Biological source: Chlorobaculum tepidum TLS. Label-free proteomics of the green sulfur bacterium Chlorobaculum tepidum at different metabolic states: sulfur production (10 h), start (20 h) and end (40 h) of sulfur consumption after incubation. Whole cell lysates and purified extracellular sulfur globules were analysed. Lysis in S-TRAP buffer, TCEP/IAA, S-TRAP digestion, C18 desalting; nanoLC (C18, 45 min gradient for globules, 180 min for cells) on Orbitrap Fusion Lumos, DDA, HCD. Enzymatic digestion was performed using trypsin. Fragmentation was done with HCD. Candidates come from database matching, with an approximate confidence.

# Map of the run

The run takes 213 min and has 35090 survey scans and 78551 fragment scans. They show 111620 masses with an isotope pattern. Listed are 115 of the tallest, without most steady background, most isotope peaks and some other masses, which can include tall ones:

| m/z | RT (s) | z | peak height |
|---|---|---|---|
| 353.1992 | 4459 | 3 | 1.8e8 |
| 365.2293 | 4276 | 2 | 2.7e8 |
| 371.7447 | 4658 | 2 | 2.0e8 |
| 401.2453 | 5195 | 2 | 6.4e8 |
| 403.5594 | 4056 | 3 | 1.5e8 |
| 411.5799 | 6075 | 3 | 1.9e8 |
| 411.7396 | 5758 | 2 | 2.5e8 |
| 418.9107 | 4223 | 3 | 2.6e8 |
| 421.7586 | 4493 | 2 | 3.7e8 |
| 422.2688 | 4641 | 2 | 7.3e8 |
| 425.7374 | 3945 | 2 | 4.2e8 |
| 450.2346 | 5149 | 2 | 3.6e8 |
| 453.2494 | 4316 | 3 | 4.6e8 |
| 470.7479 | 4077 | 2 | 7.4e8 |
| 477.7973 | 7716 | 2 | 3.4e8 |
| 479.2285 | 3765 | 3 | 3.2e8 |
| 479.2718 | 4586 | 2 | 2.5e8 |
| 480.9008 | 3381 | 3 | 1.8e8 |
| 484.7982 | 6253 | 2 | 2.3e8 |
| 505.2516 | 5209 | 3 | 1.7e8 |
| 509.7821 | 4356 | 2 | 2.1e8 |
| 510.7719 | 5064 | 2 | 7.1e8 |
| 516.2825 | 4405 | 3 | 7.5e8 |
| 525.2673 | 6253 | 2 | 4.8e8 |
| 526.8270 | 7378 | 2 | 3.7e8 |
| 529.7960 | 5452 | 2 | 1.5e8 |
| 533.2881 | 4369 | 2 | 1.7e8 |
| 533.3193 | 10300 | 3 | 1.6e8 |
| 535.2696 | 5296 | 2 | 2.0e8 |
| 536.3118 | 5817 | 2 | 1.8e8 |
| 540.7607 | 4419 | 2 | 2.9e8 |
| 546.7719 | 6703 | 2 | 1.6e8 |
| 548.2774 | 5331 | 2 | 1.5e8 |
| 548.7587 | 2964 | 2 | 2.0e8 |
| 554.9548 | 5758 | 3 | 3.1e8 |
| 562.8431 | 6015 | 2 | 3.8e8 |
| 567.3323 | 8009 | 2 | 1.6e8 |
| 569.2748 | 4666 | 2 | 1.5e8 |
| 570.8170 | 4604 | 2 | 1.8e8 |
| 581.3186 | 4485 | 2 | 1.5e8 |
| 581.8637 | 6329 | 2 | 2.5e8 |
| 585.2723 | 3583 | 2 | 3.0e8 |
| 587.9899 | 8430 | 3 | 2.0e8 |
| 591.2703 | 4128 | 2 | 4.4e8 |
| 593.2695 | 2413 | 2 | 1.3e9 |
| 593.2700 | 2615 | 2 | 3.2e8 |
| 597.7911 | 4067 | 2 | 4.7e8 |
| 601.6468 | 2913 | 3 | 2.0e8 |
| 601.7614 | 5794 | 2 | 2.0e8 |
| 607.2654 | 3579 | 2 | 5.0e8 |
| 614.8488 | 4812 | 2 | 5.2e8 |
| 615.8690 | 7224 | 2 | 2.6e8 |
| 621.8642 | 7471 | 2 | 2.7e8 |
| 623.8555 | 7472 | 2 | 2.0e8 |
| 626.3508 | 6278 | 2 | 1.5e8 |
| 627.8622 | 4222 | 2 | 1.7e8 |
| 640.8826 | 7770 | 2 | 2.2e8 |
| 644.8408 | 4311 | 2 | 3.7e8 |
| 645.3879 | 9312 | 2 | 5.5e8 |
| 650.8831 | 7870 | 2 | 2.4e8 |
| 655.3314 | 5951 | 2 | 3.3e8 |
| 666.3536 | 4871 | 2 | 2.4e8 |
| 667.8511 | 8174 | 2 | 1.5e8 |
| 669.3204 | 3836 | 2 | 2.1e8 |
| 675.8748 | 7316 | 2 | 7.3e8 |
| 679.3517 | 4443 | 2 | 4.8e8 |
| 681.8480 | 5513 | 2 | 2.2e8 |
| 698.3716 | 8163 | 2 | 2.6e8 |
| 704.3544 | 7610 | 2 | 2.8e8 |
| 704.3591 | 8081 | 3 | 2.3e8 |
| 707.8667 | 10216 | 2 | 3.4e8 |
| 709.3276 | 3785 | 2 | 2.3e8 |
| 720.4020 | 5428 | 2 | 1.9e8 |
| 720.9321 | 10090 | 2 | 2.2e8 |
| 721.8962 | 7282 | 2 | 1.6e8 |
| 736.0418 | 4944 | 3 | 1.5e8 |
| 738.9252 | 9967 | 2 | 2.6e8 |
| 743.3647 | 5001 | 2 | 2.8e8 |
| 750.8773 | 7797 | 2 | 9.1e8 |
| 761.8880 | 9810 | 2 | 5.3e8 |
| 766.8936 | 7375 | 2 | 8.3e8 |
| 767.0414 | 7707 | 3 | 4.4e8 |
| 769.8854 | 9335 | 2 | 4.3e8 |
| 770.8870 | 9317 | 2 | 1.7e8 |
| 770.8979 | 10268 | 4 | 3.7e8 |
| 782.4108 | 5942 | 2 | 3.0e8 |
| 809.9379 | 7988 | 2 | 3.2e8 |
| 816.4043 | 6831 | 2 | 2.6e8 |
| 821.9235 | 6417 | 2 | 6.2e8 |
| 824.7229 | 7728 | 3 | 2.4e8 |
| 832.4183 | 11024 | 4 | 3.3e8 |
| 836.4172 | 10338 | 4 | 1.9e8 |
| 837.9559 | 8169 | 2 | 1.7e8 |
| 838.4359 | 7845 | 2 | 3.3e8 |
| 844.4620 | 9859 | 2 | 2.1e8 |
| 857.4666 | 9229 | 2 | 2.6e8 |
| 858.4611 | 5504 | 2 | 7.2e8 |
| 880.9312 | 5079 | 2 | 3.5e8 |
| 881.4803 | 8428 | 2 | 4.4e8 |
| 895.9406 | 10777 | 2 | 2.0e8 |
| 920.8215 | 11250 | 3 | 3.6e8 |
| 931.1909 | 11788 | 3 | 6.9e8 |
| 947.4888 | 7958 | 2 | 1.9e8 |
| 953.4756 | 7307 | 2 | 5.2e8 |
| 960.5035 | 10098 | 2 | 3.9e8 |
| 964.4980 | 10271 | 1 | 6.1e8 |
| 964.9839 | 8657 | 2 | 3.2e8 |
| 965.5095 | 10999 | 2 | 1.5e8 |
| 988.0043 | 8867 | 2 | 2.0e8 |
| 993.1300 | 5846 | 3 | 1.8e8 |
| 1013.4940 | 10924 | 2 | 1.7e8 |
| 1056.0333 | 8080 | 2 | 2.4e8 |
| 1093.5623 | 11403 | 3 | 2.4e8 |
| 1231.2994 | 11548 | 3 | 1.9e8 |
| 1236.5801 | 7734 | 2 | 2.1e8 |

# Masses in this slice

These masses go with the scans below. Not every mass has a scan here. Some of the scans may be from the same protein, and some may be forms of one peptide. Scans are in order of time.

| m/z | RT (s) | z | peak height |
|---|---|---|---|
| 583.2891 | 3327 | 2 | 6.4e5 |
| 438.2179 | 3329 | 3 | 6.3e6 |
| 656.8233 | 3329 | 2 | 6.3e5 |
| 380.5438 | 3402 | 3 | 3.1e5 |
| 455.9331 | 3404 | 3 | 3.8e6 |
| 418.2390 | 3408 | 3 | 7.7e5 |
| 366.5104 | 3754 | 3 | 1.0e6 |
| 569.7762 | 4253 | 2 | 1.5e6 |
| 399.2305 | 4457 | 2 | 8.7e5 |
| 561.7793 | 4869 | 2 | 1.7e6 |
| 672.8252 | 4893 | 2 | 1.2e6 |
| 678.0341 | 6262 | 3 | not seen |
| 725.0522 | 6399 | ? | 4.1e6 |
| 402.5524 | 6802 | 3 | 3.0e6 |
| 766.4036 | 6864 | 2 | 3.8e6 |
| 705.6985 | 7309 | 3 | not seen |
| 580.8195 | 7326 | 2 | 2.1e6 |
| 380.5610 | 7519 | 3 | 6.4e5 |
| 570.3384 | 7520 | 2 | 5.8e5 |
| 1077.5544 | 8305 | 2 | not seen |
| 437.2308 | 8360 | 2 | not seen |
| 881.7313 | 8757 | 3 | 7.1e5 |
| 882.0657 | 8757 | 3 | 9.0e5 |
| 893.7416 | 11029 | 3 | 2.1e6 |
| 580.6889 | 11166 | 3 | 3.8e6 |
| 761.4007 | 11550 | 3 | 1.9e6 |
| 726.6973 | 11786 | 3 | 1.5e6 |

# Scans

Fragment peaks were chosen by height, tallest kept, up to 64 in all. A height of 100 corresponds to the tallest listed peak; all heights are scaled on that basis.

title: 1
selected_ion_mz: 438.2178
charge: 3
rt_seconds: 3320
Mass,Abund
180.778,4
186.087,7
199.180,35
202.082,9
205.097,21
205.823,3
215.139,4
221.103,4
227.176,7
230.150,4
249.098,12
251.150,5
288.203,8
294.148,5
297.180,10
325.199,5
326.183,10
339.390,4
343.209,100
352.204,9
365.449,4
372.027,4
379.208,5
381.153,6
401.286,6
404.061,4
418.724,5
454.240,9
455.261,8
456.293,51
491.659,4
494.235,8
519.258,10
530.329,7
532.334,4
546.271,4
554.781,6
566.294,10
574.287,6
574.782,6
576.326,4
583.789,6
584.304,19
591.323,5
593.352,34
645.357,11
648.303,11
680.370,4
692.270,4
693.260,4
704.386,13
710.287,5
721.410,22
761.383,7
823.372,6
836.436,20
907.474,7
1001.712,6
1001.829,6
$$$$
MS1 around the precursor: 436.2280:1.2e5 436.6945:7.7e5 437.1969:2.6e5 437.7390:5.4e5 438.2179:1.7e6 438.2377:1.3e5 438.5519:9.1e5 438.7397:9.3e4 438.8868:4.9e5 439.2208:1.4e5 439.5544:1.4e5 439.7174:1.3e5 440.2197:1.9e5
Best hit: FGSNADQHLPAR
Confidence in the match: very strong, 99%
Runners-up: n/a
Source protein: DNA polymerase III subunit gamma/tau (dnaZX, Q8KCT6)
Fragment ions:
mz,ion
343.21,y3
456.29,y4
593.35,y5
297.18,y5^2
721.41,y6
836.44,y7
418.72,y7^2
907.47,y8
454.24,y8^2
554.78,y10^2
205.10,b2
325.20,y3-H2O
326.18,y3-NH3
576.33,y5-NH3
704.39,y6-NH3
546.27,y10-NH3^2
574.29,y11-H2O^2
574.78,y11-NH3^2
186.09,internal NA
202.08,internal SN
251.15,internal HL
379.21,internal QHL
381.15,internal DQH
494.24,internal DQHL

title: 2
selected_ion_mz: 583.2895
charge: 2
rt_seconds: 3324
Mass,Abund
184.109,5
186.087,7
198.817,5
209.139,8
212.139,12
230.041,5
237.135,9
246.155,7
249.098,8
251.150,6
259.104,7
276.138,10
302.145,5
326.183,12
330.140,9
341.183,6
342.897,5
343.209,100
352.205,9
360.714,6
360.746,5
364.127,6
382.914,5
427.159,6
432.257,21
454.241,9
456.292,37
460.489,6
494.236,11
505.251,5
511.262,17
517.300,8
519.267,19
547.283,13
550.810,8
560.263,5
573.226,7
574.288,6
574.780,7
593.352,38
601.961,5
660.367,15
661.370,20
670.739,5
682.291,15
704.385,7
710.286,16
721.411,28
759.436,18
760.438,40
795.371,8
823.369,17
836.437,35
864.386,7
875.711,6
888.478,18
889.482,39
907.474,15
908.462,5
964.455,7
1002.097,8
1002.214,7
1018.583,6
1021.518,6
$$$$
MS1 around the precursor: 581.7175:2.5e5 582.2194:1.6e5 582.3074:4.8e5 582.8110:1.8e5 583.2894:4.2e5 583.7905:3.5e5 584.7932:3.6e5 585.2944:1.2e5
Relative to scan 1, this peptide measures about 147.07 Da lighter. The two peak together, so the shorter may have broken off the longer in the ion source. Shared peaks include scan 1's y3, y4, y5, y6, y7, y8 and y8^2.
Best hit: GSNADQHLPAR
Confidence in the match: very strong, 99%
Runners-up: n/a
Source protein: DNA polymerase III subunit gamma/tau (dnaZX, Q8KCT6)
Fragment ions:
mz,ion
246.16,y2
343.21,y3
456.29,y4
593.35,y5
721.41,y6
836.44,y7
907.47,y8
454.24,y8^2
1021.52,y9
511.26,y9^2
259.10,b3
330.14,b4
573.23,b6
710.29,b7
823.37,b8
326.18,y3-NH3
704.39,y6-NH3
427.16,b5-H2O
302.15,a4
682.29,a7
795.37,a8
574.29,precursor-H2O^2
574.78,precursor-NH3^2
186.09,internal NA
251.15,internal HL
494.24,internal DQHL

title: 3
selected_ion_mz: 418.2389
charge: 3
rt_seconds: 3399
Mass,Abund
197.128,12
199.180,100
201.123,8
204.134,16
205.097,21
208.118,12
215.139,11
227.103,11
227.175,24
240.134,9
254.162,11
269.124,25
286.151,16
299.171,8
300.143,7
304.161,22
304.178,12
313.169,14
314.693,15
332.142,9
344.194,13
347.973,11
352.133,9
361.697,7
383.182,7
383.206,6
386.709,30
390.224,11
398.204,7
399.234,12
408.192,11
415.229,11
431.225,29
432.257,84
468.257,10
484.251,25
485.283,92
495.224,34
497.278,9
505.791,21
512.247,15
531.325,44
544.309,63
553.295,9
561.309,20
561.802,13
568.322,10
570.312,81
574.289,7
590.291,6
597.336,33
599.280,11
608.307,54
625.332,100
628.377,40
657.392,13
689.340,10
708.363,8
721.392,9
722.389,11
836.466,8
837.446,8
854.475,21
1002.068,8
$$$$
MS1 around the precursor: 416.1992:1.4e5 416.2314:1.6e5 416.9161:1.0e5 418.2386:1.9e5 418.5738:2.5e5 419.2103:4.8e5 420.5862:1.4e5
Best hit: IERPEPVKER
Confidence in the match: very strong, 99%
Runners-up: n/a
Source protein: DNA polymerase III subunit gamma/tau (dnaZX, Q8KCT6)
Fragment ions:
mz,ion
304.16,y2
432.26,y3
531.33,y4
628.38,y5
314.69,y5^2
854.48,y7
505.79,y8^2
570.31,y9^2
399.23,b3
625.33,b5
313.17,b5^2
722.39,b6
361.70,b6^2
286.15,y2-H2O
415.23,y3-NH3
208.12,y3-NH3^2
836.47,y7-H2O
837.45,y7-NH3
497.28,y8-NH3^2
561.31,y9-H2O^2
561.80,y9-NH3^2
240.13,b4-NH3^2
608.31,b5-NH3
215.14,a2
597.34,a5
197.13,internal PV
227.10,internal PE
254.16,internal RP
383.21,internal ERP
512.25,internal ERPE

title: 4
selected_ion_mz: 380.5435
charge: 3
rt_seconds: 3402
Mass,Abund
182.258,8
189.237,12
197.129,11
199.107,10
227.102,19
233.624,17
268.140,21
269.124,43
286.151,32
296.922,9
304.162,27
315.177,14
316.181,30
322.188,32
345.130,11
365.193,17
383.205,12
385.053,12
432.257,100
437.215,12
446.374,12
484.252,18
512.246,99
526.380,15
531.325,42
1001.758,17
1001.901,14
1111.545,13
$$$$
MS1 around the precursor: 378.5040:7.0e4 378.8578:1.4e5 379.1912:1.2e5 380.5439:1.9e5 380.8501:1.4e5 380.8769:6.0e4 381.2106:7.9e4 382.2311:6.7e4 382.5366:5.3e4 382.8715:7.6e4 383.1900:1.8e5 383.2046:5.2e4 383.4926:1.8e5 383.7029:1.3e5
Relative to scan 3, this peptide measures about 113.09 Da lighter. The peaks in common include scan 3's y2, y3 and y4. Shifted by that mass: scan 3's b3 to 286.15 (b2 here), b5 to 512.25 (b4 here).
Best hit: ERPEPVKER
Confidence in the match: very strong, 99%
Runners-up: n/a
Source protein: DNA polymerase III subunit gamma/tau (dnaZX, Q8KCT6)
Fragment ions:
mz,ion
304.16,y2
432.26,y3
531.33,y4
286.15,b2
383.21,b3
512.25,b4
268.14,b2-H2O
269.12,b2-NH3
365.19,b3-H2O
484.25,a4
197.13,internal PV
199.11,internal PE-CO
227.10,internal PE

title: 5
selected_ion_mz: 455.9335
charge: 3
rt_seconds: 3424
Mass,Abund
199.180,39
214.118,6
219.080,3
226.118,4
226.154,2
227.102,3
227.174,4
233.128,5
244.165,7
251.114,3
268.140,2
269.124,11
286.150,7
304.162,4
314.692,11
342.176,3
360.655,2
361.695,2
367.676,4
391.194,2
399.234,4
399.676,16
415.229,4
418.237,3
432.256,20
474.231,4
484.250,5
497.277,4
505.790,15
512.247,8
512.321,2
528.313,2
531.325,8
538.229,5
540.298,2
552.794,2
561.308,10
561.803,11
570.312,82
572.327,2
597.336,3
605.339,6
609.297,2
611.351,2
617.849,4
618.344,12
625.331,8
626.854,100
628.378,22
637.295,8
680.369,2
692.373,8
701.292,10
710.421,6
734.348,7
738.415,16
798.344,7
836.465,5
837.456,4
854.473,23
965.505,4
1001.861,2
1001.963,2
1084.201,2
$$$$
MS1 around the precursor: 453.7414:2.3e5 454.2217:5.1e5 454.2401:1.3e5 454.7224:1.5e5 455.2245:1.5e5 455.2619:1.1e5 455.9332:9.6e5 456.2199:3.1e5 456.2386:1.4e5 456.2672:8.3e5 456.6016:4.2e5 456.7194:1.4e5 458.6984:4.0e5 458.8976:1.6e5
Against scan 3, this peptide measures about 113.08 Da heavier. Shared peaks include scan 3's y2, y3, y4, y5, y5^2, y7, y8^2 and y9^2. Moved by the same mass, divided by the ion's charge: scan 3's b3 to 512.32 (b4 here), b5 to 738.42 (b6 here), b6^2 to 418.24 (b7^2 here).
Best hit: LIERPEPVKER
Confidence in the match: very strong, 99%
Runners-up: n/a
Source protein: DNA polymerase III subunit gamma/tau (dnaZX, Q8KCT6)
Fragment ions:
mz,ion
304.16,y2
432.26,y3
531.33,y4
628.38,y5
314.69,y5^2
854.47,y7
505.79,y8^2
570.31,y9^2
626.85,y10^2
227.17,b2
512.32,b4
738.42,b6
418.24,b7^2
286.15,y2-H2O
415.23,y3-NH3
611.35,y5-NH3
836.47,y7-H2O
497.28,y8-NH3^2
561.31,y9-H2O^2
561.80,y9-NH3^2
617.85,y10-H2O^2
618.34,y10-NH3^2
199.18,a2
710.42,a6
227.10,internal PE
399.23,internal IER
512.25,internal ERPE

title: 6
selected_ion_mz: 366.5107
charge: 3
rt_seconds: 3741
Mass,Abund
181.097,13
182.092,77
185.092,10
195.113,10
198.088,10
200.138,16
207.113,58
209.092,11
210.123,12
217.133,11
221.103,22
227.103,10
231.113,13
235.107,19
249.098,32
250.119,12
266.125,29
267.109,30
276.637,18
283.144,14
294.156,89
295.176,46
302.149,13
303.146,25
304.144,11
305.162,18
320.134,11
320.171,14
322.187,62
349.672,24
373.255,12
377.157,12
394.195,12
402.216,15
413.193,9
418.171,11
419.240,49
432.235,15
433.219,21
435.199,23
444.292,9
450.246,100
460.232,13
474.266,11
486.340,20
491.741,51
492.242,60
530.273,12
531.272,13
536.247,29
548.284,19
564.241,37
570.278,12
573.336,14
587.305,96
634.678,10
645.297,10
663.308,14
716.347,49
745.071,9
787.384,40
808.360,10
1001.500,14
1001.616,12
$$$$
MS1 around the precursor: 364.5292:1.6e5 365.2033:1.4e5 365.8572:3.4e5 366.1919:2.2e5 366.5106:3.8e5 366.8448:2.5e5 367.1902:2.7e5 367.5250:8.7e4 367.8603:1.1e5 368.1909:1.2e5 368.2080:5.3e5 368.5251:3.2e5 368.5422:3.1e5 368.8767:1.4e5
Best hit: FYAEHQFR
Confidence in the match: very strong, 99%
Runners-up: n/a
Source protein: DNA polymerase III subunit gamma/tau (dnaZX, Q8KCT6)
Fragment ions:
mz,ion
322.19,y2
450.25,y3
587.31,y4
294.16,y4^2
716.35,y5
787.38,y6
394.20,y6^2
305.16,y2-NH3
432.24,y3-H2O
433.22,y3-NH3
570.28,y4-NH3
349.67,y5-H2O^2
283.14,a2
413.19,internal HQF

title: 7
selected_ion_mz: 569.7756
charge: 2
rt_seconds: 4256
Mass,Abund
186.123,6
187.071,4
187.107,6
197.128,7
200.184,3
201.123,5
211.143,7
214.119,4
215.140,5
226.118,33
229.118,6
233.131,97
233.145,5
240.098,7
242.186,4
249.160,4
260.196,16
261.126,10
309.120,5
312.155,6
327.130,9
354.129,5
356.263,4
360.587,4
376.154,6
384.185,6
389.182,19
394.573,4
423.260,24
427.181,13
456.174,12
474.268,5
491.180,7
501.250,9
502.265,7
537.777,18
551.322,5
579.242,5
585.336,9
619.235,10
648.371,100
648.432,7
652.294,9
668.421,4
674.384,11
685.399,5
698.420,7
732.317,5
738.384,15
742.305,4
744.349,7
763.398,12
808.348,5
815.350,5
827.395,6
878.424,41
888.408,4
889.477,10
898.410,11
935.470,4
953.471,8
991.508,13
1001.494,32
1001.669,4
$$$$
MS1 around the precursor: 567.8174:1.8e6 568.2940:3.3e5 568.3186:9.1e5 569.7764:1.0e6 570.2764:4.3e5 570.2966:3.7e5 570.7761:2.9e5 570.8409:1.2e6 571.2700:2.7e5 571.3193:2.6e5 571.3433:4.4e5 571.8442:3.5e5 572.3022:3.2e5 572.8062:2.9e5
Best hit: M[Oxidation]IDDPQYLK
Confidence in the match: very strong, 99%
Runners-up: n/a
Source protein: DNA polymerase III subunit gamma/tau (dnaZX, Q8KCT6)
Fragment ions:
mz,ion
260.20,y2
423.26,y3
551.32,y4
648.37,y5
763.40,y6
878.42,y7
991.51,y8
261.13,b2
376.15,b3
491.18,b4
242.19,y2-H2O
197.13,b2-CH4SO
312.16,b3-CH4SO
427.18,b4-CH4SO
652.29,b6-CH4SO
815.35,b7-CH4SO
233.13,a2
537.78,precursor-CH4SO^2
201.12,internal ID-CO
226.12,internal PQ
229.12,internal ID
389.18,internal PQY
456.17,internal DDPQ
502.27,internal PQYL

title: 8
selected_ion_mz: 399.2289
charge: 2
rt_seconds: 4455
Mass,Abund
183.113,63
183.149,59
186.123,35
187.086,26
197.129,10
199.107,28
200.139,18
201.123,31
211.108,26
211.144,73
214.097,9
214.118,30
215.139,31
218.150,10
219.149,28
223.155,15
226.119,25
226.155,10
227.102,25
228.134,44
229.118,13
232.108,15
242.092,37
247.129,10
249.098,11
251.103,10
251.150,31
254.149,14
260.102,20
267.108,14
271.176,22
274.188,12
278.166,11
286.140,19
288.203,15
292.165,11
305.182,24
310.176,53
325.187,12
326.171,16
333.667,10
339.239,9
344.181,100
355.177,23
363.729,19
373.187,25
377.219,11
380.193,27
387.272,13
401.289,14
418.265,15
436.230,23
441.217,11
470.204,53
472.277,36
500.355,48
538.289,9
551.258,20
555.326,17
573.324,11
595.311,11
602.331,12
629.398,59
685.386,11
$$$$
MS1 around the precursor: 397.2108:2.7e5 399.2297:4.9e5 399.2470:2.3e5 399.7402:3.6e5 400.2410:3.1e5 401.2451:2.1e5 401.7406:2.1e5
Best hit: LEHLSAK
Confidence in the match: moderate, 75%
Runners-up: other - very weak, 25%
Source protein: DNA polymerase III subunit gamma/tau (dnaZX, Q8KCT6), if the peptide is right
Fragment ions:
mz,ion
218.15,y2
305.18,y3
418.27,y4
555.33,y5
278.17,y5^2
380.19,b3
200.14,y2-H2O
201.12,y2-NH3
215.14,a2

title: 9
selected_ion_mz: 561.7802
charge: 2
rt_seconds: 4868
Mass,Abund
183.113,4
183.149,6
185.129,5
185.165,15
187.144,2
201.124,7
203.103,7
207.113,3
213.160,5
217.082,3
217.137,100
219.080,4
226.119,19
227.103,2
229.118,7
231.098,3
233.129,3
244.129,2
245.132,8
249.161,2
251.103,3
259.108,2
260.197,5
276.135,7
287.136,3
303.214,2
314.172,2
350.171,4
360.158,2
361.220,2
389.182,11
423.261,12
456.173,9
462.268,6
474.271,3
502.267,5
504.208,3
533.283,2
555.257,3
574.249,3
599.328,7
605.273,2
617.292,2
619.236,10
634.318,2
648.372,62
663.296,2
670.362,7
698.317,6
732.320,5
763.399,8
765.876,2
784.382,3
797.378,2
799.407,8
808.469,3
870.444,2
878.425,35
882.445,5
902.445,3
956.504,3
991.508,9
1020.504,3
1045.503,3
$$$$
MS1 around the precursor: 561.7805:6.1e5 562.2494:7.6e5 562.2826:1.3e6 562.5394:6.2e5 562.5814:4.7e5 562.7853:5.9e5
Relative to scan 7, the neutral mass is about 15.99 Da lighter. Shared peaks include that scan's y2, y3, y5, y6, y7 and y8. Shifted by that mass: scan 7's b2 to 245.13, b3 to 360.16.
Best hit: MIDDPQYLK
Confidence in the match: very strong, 99%
Runners-up: n/a
Source protein: DNA polymerase III subunit gamma/tau (dnaZX, Q8KCT6)
Fragment ions:
mz,ion
260.20,y2
423.26,y3
648.37,y5
763.40,y6
878.43,y7
991.51,y8
245.13,b2
360.16,b3
217.14,a2
226.12,internal PQ
389.18,internal PQY
456.17,internal DDPQ
502.27,internal PQYL
504.21,internal DPQY
Apparently also in the isolation window: IDM[Oxidation]SEYMEAHTVSR, charge 3, m/z 562.25; its peaks: b2 229.12, y3 361.22, y4 462.27, y5 599.33, y6 670.36, y7 799.41

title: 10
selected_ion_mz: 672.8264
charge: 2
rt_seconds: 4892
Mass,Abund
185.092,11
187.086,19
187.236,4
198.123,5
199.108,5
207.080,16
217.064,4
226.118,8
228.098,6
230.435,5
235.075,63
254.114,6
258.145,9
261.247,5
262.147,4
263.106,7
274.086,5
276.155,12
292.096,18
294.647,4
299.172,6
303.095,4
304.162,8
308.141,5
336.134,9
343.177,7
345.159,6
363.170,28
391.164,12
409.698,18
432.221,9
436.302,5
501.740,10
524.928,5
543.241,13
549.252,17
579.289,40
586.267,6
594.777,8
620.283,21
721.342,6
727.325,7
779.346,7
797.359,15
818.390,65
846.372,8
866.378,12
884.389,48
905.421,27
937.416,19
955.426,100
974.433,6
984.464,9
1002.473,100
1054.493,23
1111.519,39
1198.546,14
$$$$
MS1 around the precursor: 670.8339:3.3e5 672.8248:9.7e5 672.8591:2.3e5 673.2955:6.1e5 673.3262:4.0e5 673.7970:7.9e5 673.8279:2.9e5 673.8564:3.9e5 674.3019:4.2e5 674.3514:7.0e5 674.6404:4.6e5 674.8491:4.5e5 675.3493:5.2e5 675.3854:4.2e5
Best hit: GVWPSPTASADEK
Confidence in the match: very strong, 99%
Runners-up: n/a
Source protein: DNA polymerase III subunit gamma/tau (dnaZX, Q8KCT6)
Fragment ions:
mz,ion
276.16,y2
549.25,y5
620.28,y6
721.34,y7
818.39,y8
409.70,y8^2
905.42,y9
1002.47,y10
501.74,y10^2
594.78,y11^2
343.18,b3
1198.55,b12
258.15,y2-H2O
984.46,y10-H2O
586.27,y11-NH3^2
543.24,internal PTASAD

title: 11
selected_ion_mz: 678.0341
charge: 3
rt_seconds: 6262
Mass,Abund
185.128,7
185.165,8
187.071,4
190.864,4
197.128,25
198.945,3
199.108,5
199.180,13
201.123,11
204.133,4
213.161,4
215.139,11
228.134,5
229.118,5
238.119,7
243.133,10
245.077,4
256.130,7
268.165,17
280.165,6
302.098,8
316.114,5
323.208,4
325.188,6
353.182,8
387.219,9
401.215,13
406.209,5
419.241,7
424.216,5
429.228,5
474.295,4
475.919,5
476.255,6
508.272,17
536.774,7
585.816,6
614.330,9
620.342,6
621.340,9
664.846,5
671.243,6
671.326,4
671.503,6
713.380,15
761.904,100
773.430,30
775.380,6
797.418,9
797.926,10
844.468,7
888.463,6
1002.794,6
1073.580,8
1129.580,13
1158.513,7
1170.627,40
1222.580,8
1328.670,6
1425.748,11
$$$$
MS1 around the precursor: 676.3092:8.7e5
Best hit: LEPVAPPSAPASAAPFKPER
Confidence in the match: very strong, 99%
Runners-up: n/a
Source protein: DNA polymerase III subunit gamma/tau (dnaZX, Q8KCT6)
Fragment ions:
mz,ion
401.22,y3
773.43,y6
387.22,y6^2
844.47,y7
1073.58,y10
1170.63,y11
585.82,y11^2
621.34,y12^2
664.85,y13^2
1425.75,y14
713.38,y14^2
761.90,y15^2
797.42,y16^2
243.13,b2
215.14,a2
197.13,internal PV
238.12,internal PSA-H2O
256.13,internal PSA
268.17,internal PVA
353.18,internal APPS
424.22,internal PSAPA
797.93,y16^2 isotope

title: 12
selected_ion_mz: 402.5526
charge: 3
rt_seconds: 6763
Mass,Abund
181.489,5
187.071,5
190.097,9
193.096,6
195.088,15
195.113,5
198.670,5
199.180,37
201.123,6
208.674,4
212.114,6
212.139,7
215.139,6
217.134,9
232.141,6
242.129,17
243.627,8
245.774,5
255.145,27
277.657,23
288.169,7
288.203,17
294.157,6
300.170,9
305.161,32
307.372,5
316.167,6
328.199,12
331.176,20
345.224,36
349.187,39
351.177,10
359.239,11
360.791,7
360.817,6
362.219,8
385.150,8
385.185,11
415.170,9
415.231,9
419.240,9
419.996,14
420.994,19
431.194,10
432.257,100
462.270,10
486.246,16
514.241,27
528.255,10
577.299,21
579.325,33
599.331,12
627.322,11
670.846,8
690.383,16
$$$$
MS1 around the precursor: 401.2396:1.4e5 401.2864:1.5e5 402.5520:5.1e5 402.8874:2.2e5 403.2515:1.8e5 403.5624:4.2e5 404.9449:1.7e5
Best hit: VGHGYIFSGLR
Confidence in the match: very strong, 99%
Runners-up: n/a
Source protein: DNA polymerase III subunit gamma/tau (dnaZX, Q8KCT6)
Fragment ions:
mz,ion
288.20,y2
345.22,y3
432.26,y4
579.33,y5
294.16,b3
351.18,b4
514.24,b5
627.32,b6
328.20,y3-NH3
415.23,y4-NH3
305.16,b6-H2O^2
486.25,a5
599.33,a6
415.17,internal GHGY

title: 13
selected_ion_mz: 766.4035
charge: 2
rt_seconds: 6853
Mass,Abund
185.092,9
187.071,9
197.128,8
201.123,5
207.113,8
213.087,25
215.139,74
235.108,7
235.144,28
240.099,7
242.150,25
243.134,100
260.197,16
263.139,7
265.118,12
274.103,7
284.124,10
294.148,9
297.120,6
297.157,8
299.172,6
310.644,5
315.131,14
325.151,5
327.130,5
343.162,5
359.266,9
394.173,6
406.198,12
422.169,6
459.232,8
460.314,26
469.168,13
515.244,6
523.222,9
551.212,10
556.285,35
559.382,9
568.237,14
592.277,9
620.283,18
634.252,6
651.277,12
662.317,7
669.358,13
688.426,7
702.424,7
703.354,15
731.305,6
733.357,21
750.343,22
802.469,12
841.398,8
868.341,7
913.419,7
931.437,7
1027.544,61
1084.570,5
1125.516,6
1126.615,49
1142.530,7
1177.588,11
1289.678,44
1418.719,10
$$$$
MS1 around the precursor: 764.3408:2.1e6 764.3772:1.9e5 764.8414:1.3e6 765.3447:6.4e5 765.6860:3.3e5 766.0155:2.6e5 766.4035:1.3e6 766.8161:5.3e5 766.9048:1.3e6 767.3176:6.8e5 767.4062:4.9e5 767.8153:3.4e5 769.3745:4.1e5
Best hit: unassigned

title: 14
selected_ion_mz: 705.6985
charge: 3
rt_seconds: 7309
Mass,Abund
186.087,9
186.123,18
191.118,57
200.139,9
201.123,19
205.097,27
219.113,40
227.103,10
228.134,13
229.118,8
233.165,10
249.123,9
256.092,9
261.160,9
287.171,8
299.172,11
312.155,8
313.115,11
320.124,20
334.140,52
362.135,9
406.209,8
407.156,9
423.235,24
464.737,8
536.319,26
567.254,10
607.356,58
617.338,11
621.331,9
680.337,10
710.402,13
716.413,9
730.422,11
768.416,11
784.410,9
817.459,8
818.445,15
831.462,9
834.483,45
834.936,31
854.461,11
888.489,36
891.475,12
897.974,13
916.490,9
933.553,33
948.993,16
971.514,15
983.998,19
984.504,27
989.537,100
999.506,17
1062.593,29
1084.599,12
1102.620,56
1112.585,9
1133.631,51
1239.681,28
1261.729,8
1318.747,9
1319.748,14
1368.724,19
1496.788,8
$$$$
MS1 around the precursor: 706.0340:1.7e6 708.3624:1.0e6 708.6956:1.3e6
Best hit: FADITAQEHITGTIQNSLR
Confidence in the match: very strong, 99%
Runners-up: n/a
Source protein: DNA polymerase III subunit gamma/tau (dnaZX, Q8KCT6)
Fragment ions:
mz,ion
617.34,y5
730.42,y6
831.46,y7
888.49,y8
989.54,y9
1102.62,y10
1239.68,y11
1368.72,y12
1496.79,y13
784.41,y14^2
834.94,y15^2
891.48,y16^2
948.99,y17^2
984.50,y18^2
219.11,b2
334.14,b3
1084.60,y10-H2O
191.12,a2
201.12,internal SL
229.12,internal DI
Apparently also in the isolation window: FGDSATDTGKAEVQVALFTR, charge 3, m/z 705.02; its peaks: b2 205.10, b3 320.12, b4 407.16, y3 423.24, y4 536.32, y5 607.36, y7 834.48, y8 933.55, y9 1062.59, y10 1133.63, y11 1261.73, y12 1318.75

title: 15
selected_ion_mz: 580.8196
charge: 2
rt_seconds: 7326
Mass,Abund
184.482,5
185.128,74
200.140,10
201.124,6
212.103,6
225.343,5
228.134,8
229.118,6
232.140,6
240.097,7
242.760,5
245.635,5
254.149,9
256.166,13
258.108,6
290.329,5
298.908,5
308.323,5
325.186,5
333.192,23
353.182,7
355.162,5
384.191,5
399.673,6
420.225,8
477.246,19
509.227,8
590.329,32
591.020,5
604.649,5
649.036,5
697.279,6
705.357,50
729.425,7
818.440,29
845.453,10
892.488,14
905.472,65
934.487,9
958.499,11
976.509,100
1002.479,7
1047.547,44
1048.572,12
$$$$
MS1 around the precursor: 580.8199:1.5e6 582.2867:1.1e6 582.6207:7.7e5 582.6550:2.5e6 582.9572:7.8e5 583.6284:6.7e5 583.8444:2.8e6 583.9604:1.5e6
Best hit: LAASIDLGSWK
Confidence in the match: very strong, 99%
Runners-up: n/a
Source protein: DNA polymerase III subunit gamma/tau (dnaZX, Q8KCT6)
Fragment ions:
mz,ion
333.19,y2
420.23,y3
477.25,y4
590.33,y5
705.36,y6
353.18,y6^2
818.44,y7
905.47,y8
976.51,y9
1047.55,y10
185.13,b2
256.17,b3
958.50,y9-H2O
325.19,b4-H2O
201.12,internal SI
229.12,internal ID

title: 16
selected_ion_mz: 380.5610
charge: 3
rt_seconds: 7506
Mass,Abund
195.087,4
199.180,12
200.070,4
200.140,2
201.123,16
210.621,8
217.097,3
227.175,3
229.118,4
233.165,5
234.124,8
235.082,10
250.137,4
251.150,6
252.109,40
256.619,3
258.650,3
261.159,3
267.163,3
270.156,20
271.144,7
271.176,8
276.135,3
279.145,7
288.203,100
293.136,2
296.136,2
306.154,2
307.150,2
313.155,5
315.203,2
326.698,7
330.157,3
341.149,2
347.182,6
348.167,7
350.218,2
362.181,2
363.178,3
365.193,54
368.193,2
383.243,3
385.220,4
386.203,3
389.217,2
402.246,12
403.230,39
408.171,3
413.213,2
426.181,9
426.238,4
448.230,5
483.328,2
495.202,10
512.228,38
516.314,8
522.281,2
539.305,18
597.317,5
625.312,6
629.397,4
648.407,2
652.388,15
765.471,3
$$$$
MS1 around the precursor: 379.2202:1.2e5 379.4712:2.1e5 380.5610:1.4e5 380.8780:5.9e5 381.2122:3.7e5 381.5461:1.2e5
Best hit: NFLIIHNLR
Confidence in the match: very strong, 99%
Runners-up: n/a
Source protein: DNA polymerase III subunit gamma/tau (dnaZX, Q8KCT6)
Fragment ions:
mz,ion
288.20,y2
402.25,y3
539.31,y4
270.16,y4^2
652.39,y5
326.70,y5^2
765.47,y6
383.24,y6^2
271.18,y2-NH3
385.22,y3-NH3
522.28,y4-NH3
234.12,a2
365.19,internal IHN

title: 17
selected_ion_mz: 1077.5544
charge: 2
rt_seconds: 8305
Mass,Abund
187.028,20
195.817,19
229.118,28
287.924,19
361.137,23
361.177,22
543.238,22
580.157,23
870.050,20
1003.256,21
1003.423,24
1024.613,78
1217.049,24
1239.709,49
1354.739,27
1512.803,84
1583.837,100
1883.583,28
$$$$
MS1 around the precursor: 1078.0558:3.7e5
Best hit: VEENVAGTDSGAPVAVLEQLR
Confidence in the match: strong, 90%
Runners-up: n/a
Source protein: DNA polymerase III subunit gamma/tau (dnaZX, Q8KCT6)
Fragment ions:
mz,ion
1024.61,y9
1239.71,y12
1354.74,y13
1512.80,y15
1583.84,y16
229.12,b2
361.14,internal GTDS

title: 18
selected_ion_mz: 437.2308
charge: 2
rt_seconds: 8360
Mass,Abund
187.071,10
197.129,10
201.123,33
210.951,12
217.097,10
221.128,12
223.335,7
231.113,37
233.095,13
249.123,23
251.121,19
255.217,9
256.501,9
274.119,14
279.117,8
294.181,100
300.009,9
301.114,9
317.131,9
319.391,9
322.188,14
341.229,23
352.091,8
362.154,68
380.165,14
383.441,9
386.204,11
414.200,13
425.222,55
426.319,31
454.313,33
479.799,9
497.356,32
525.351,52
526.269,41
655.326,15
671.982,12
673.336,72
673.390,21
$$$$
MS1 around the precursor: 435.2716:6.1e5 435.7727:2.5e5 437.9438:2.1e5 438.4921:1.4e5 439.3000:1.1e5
Best hit: SIFTMFK
Confidence in the match: very strong, 99%
Runners-up: n/a
Source protein: DNA polymerase III subunit gamma/tau (dnaZX, Q8KCT6)
Fragment ions:
mz,ion
294.18,y2
425.22,y3
526.27,y4
673.34,y5
201.12,b2
655.33,y5-H2O
362.15,internal FTM-H2O
380.17,internal FTM

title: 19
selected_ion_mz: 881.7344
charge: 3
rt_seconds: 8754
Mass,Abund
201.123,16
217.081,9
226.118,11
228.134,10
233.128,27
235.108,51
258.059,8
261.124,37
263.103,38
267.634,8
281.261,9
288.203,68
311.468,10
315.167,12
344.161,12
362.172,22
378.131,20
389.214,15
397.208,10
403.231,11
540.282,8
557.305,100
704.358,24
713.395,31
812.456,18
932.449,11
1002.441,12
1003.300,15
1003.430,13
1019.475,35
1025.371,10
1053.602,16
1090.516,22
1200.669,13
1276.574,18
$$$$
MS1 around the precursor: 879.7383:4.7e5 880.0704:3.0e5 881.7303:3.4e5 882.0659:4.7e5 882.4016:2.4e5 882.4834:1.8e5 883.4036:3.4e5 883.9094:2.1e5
Best hit: DFDAGASLNISEFDAASNNSVDDIR
Confidence in the match: strong, 90%
Runners-up: n/a
Source protein: DNA polymerase III subunit gamma/tau (dnaZX, Q8KCT6)
Fragment ions:
mz,ion
288.20,y2
403.23,y3
704.36,y6
932.45,y8
1019.48,y9
1090.52,y10
1276.57,y12
263.10,b2
378.13,b3
1002.44,y9-NH3
235.11,a2
217.08,internal SE
228.13,internal LN
315.17,internal SLN
Apparently also in the isolation window: VTPYTFGALVGVPAGNAK, charge 2, m/z 881.48; its peaks: b2 201.12, y4 389.21, y6 557.31, y8 713.40, y12 1053.60, y13 1200.67

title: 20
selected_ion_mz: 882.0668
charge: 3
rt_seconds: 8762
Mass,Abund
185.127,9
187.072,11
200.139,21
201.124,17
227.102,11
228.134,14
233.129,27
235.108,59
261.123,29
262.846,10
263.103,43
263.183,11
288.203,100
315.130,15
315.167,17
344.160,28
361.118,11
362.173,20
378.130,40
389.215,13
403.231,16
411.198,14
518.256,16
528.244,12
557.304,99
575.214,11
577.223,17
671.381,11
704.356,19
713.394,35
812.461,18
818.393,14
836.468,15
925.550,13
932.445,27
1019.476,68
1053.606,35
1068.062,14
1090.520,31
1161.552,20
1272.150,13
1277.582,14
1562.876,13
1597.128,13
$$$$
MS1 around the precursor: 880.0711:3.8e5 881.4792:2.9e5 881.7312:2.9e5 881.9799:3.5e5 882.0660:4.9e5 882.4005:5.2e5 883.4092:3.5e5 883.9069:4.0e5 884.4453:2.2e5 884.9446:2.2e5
Best hit: DFDAGASLNISEFDAASNNSVDDIR at M+1
Confidence in the match: very strong, 98%
Runners-up: n/a
Source protein: DNA polymerase III subunit gamma/tau (dnaZX, Q8KCT6)
Fragment ions:
mz,ion
288.20,y2
403.23,y3
518.26,y4
704.36,y6
818.39,y7
932.45,y8
1019.48,y9
1090.52,y10
1161.55,y11
263.10,b2
378.13,b3
577.22,b6
235.11,a2
187.07,internal DA
200.14,internal LN-CO
201.12,internal SL
228.13,internal LN
315.13,internal DAGA
315.17,internal SLN

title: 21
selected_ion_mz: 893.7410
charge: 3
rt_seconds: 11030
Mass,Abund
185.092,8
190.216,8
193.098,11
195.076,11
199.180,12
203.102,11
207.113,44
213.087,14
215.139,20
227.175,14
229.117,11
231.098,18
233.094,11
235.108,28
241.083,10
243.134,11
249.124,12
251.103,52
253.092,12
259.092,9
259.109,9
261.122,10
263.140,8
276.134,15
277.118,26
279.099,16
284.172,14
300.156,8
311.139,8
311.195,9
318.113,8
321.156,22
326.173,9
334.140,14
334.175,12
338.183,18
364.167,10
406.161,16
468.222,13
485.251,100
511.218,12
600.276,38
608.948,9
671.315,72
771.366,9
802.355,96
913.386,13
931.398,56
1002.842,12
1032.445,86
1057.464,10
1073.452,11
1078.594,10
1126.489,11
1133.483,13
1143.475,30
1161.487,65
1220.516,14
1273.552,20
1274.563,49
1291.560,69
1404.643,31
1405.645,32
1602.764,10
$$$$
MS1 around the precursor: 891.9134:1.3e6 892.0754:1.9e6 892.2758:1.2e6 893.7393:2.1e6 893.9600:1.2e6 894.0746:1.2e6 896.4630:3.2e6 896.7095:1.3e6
Best hit: FSFEELQHDSALLETEMADFYR at M+1
Confidence in the match: very strong, 99%
Runners-up: n/a
Source protein: DNA polymerase III subunit gamma/tau (dnaZX, Q8KCT6)
Fragment ions:
mz,ion
338.18,y2
485.25,y3
600.28,y4
671.32,y5
802.36,y6
931.40,y7
1032.45,y8
1161.49,y9
1274.56,y10
235.11,b2
511.22,b4
1133.48,b9
1220.52,b10
1291.56,b11
1404.64,b12
321.16,y2-NH3
468.22,y3-NH3
913.39,y7-H2O
1143.48,y9-H2O
364.17,b3-H2O
1273.55,b11-H2O
207.11,a2
199.18,internal LL-CO
203.10,internal ET-CO
213.09,internal ET-H2O
215.14,internal EL-CO
227.18,internal LL
231.10,internal ET
241.08,internal EE-H2O
243.13,internal EL
249.12,internal FE-CO
253.09,internal HD
259.09,internal EE
259.11,internal FE-H2O
277.12,internal FE
311.14,internal FY
318.11,internal MAD
334.14,internal ADF
406.16,internal FEE
1405.65,b12 isotope

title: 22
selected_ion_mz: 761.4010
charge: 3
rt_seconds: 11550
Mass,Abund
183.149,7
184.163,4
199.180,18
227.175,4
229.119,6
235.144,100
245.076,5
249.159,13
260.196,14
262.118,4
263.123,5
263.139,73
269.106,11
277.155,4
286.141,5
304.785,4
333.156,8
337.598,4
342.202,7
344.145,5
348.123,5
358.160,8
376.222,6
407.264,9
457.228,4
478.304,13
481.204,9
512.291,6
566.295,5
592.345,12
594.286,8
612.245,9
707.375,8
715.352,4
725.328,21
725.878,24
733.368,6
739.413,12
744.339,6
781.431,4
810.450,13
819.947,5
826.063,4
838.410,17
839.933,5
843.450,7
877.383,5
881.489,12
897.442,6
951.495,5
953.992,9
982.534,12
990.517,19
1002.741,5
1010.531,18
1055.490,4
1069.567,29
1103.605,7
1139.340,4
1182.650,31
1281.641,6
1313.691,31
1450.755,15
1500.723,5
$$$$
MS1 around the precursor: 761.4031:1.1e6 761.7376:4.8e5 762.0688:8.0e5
Best hit: VYIIDEVHMLSTAAFNAFLK
Confidence in the match: very strong, 99%
Runners-up: n/a
Source protein: DNA polymerase III subunit gamma/tau (dnaZX, Q8KCT6)
Fragment ions:
mz,ion
260.20,y2
407.26,y3
478.30,y4
592.35,y5
739.41,y6
810.45,y7
881.49,y8
982.53,y9
1069.57,y10
1182.65,y11
1313.69,y12
1450.76,y13
725.88,y13^2
839.93,y15^2
897.44,y16^2
953.99,y17^2
1010.53,y18^2
263.14,b2
376.22,b3
951.50,b8-H2O
235.14,a2
199.18,internal II-CO
227.18,internal II
229.12,internal ID
245.08,internal DE
249.16,internal YI-CO
262.12,internal FN
269.11,internal HM
277.16,internal YI
333.16,internal AFN
342.20,internal IID
344.15,internal DEV
358.16,internal IDE
457.23,internal IDEV
481.20,internal DEVH

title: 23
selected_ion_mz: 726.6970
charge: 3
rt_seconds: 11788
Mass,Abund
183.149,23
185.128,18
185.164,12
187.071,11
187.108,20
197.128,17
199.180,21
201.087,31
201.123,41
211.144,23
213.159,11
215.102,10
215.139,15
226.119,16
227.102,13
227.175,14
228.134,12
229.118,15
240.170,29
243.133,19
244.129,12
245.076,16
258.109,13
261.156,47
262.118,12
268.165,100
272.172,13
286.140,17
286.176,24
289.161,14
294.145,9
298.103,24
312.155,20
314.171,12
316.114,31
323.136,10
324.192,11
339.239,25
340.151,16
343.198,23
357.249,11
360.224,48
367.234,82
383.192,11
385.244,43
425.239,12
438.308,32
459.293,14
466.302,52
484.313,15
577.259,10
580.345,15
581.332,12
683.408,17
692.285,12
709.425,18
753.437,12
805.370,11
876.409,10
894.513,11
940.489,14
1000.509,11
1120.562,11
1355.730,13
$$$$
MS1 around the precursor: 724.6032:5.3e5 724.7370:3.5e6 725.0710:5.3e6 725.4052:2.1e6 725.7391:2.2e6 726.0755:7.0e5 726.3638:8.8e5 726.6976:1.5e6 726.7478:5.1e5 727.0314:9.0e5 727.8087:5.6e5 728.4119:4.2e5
Best hit: DAQSILDQVIAFAIDSEGER at M+1
Confidence in the match: moderate, 70%
Runners-up: other - very weak, 30%
Source protein: DNA polymerase III subunit gamma/tau (dnaZX, Q8KCT6), if the peptide is right
Fragment ions:
mz,ion
577.26,y5
692.29,y6
805.37,y7
876.41,y8
187.07,b2
298.10,b3-NH3

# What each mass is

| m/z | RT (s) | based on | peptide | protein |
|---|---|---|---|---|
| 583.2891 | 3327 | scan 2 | GSNADQHLPAR | dnaZX |
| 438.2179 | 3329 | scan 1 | FGSNADQHLPAR | dnaZX |
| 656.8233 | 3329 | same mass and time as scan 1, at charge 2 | FGSNADQHLPAR | dnaZX |
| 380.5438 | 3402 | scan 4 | ERPEPVKER | dnaZX |
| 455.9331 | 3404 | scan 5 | LIERPEPVKER | dnaZX |
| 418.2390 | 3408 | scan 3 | IERPEPVKER | dnaZX |
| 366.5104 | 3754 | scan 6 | FYAEHQFR | dnaZX |
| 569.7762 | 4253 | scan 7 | M[Oxidation]IDDPQYLK | dnaZX |
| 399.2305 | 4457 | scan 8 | LEHLSAK (uncertain) | dnaZX, if the peptide is right |
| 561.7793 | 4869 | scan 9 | MIDDPQYLK | dnaZX |
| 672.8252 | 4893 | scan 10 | GVWPSPTASADEK | dnaZX |
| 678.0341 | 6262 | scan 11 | LEPVAPPSAPASAAPFKPER | dnaZX |
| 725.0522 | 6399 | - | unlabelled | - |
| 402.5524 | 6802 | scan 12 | VGHGYIFSGLR | dnaZX |
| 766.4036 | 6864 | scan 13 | unlabelled | - |
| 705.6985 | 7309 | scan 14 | FADITAQEHITGTIQNSLR | dnaZX |
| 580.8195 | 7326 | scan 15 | LAASIDLGSWK | dnaZX |
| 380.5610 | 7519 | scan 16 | NFLIIHNLR | dnaZX |
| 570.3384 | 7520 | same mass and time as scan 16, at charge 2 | NFLIIHNLR | dnaZX |
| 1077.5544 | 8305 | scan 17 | VEENVAGTDSGAPVAVLEQLR | dnaZX |
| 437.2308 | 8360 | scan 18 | SIFTMFK | dnaZX |
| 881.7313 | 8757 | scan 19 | DFDAGASLNISEFDAASNNSVDDIR | dnaZX |
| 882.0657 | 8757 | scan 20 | DFDAGASLNISEFDAASNNSVDDIR at M+1 | dnaZX |
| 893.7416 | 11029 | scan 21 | FSFEELQHDSALLETEMADFYR at M+1 | dnaZX |
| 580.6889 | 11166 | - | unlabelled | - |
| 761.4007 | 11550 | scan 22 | VYIIDEVHMLSTAAFNAFLK | dnaZX |
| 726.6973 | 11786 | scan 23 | DAQSILDQVIAFAIDSEGER at M+1 (uncertain) | dnaZX, if the peptide is right |

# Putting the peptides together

- Scans 1, 2, 3, 4, 5, 6, 7, 9, 10, 11, 12, 14, 15, 16, 17, 18, 19, 20, 21 and 22: 18 peptides of DNA polymerase III subunit gamma/tau (dnaZX, Q8KCT6). These scans cover residues 15-33, 37-47, 67-75, 89-113, 130-149, 304-312, 316-326, 355-362, 376-388, 391-410, 454-464, 470-481, 486-506, 550-571 and 592-598 of its 620 residues. Scans 8 and 23 may belong here too.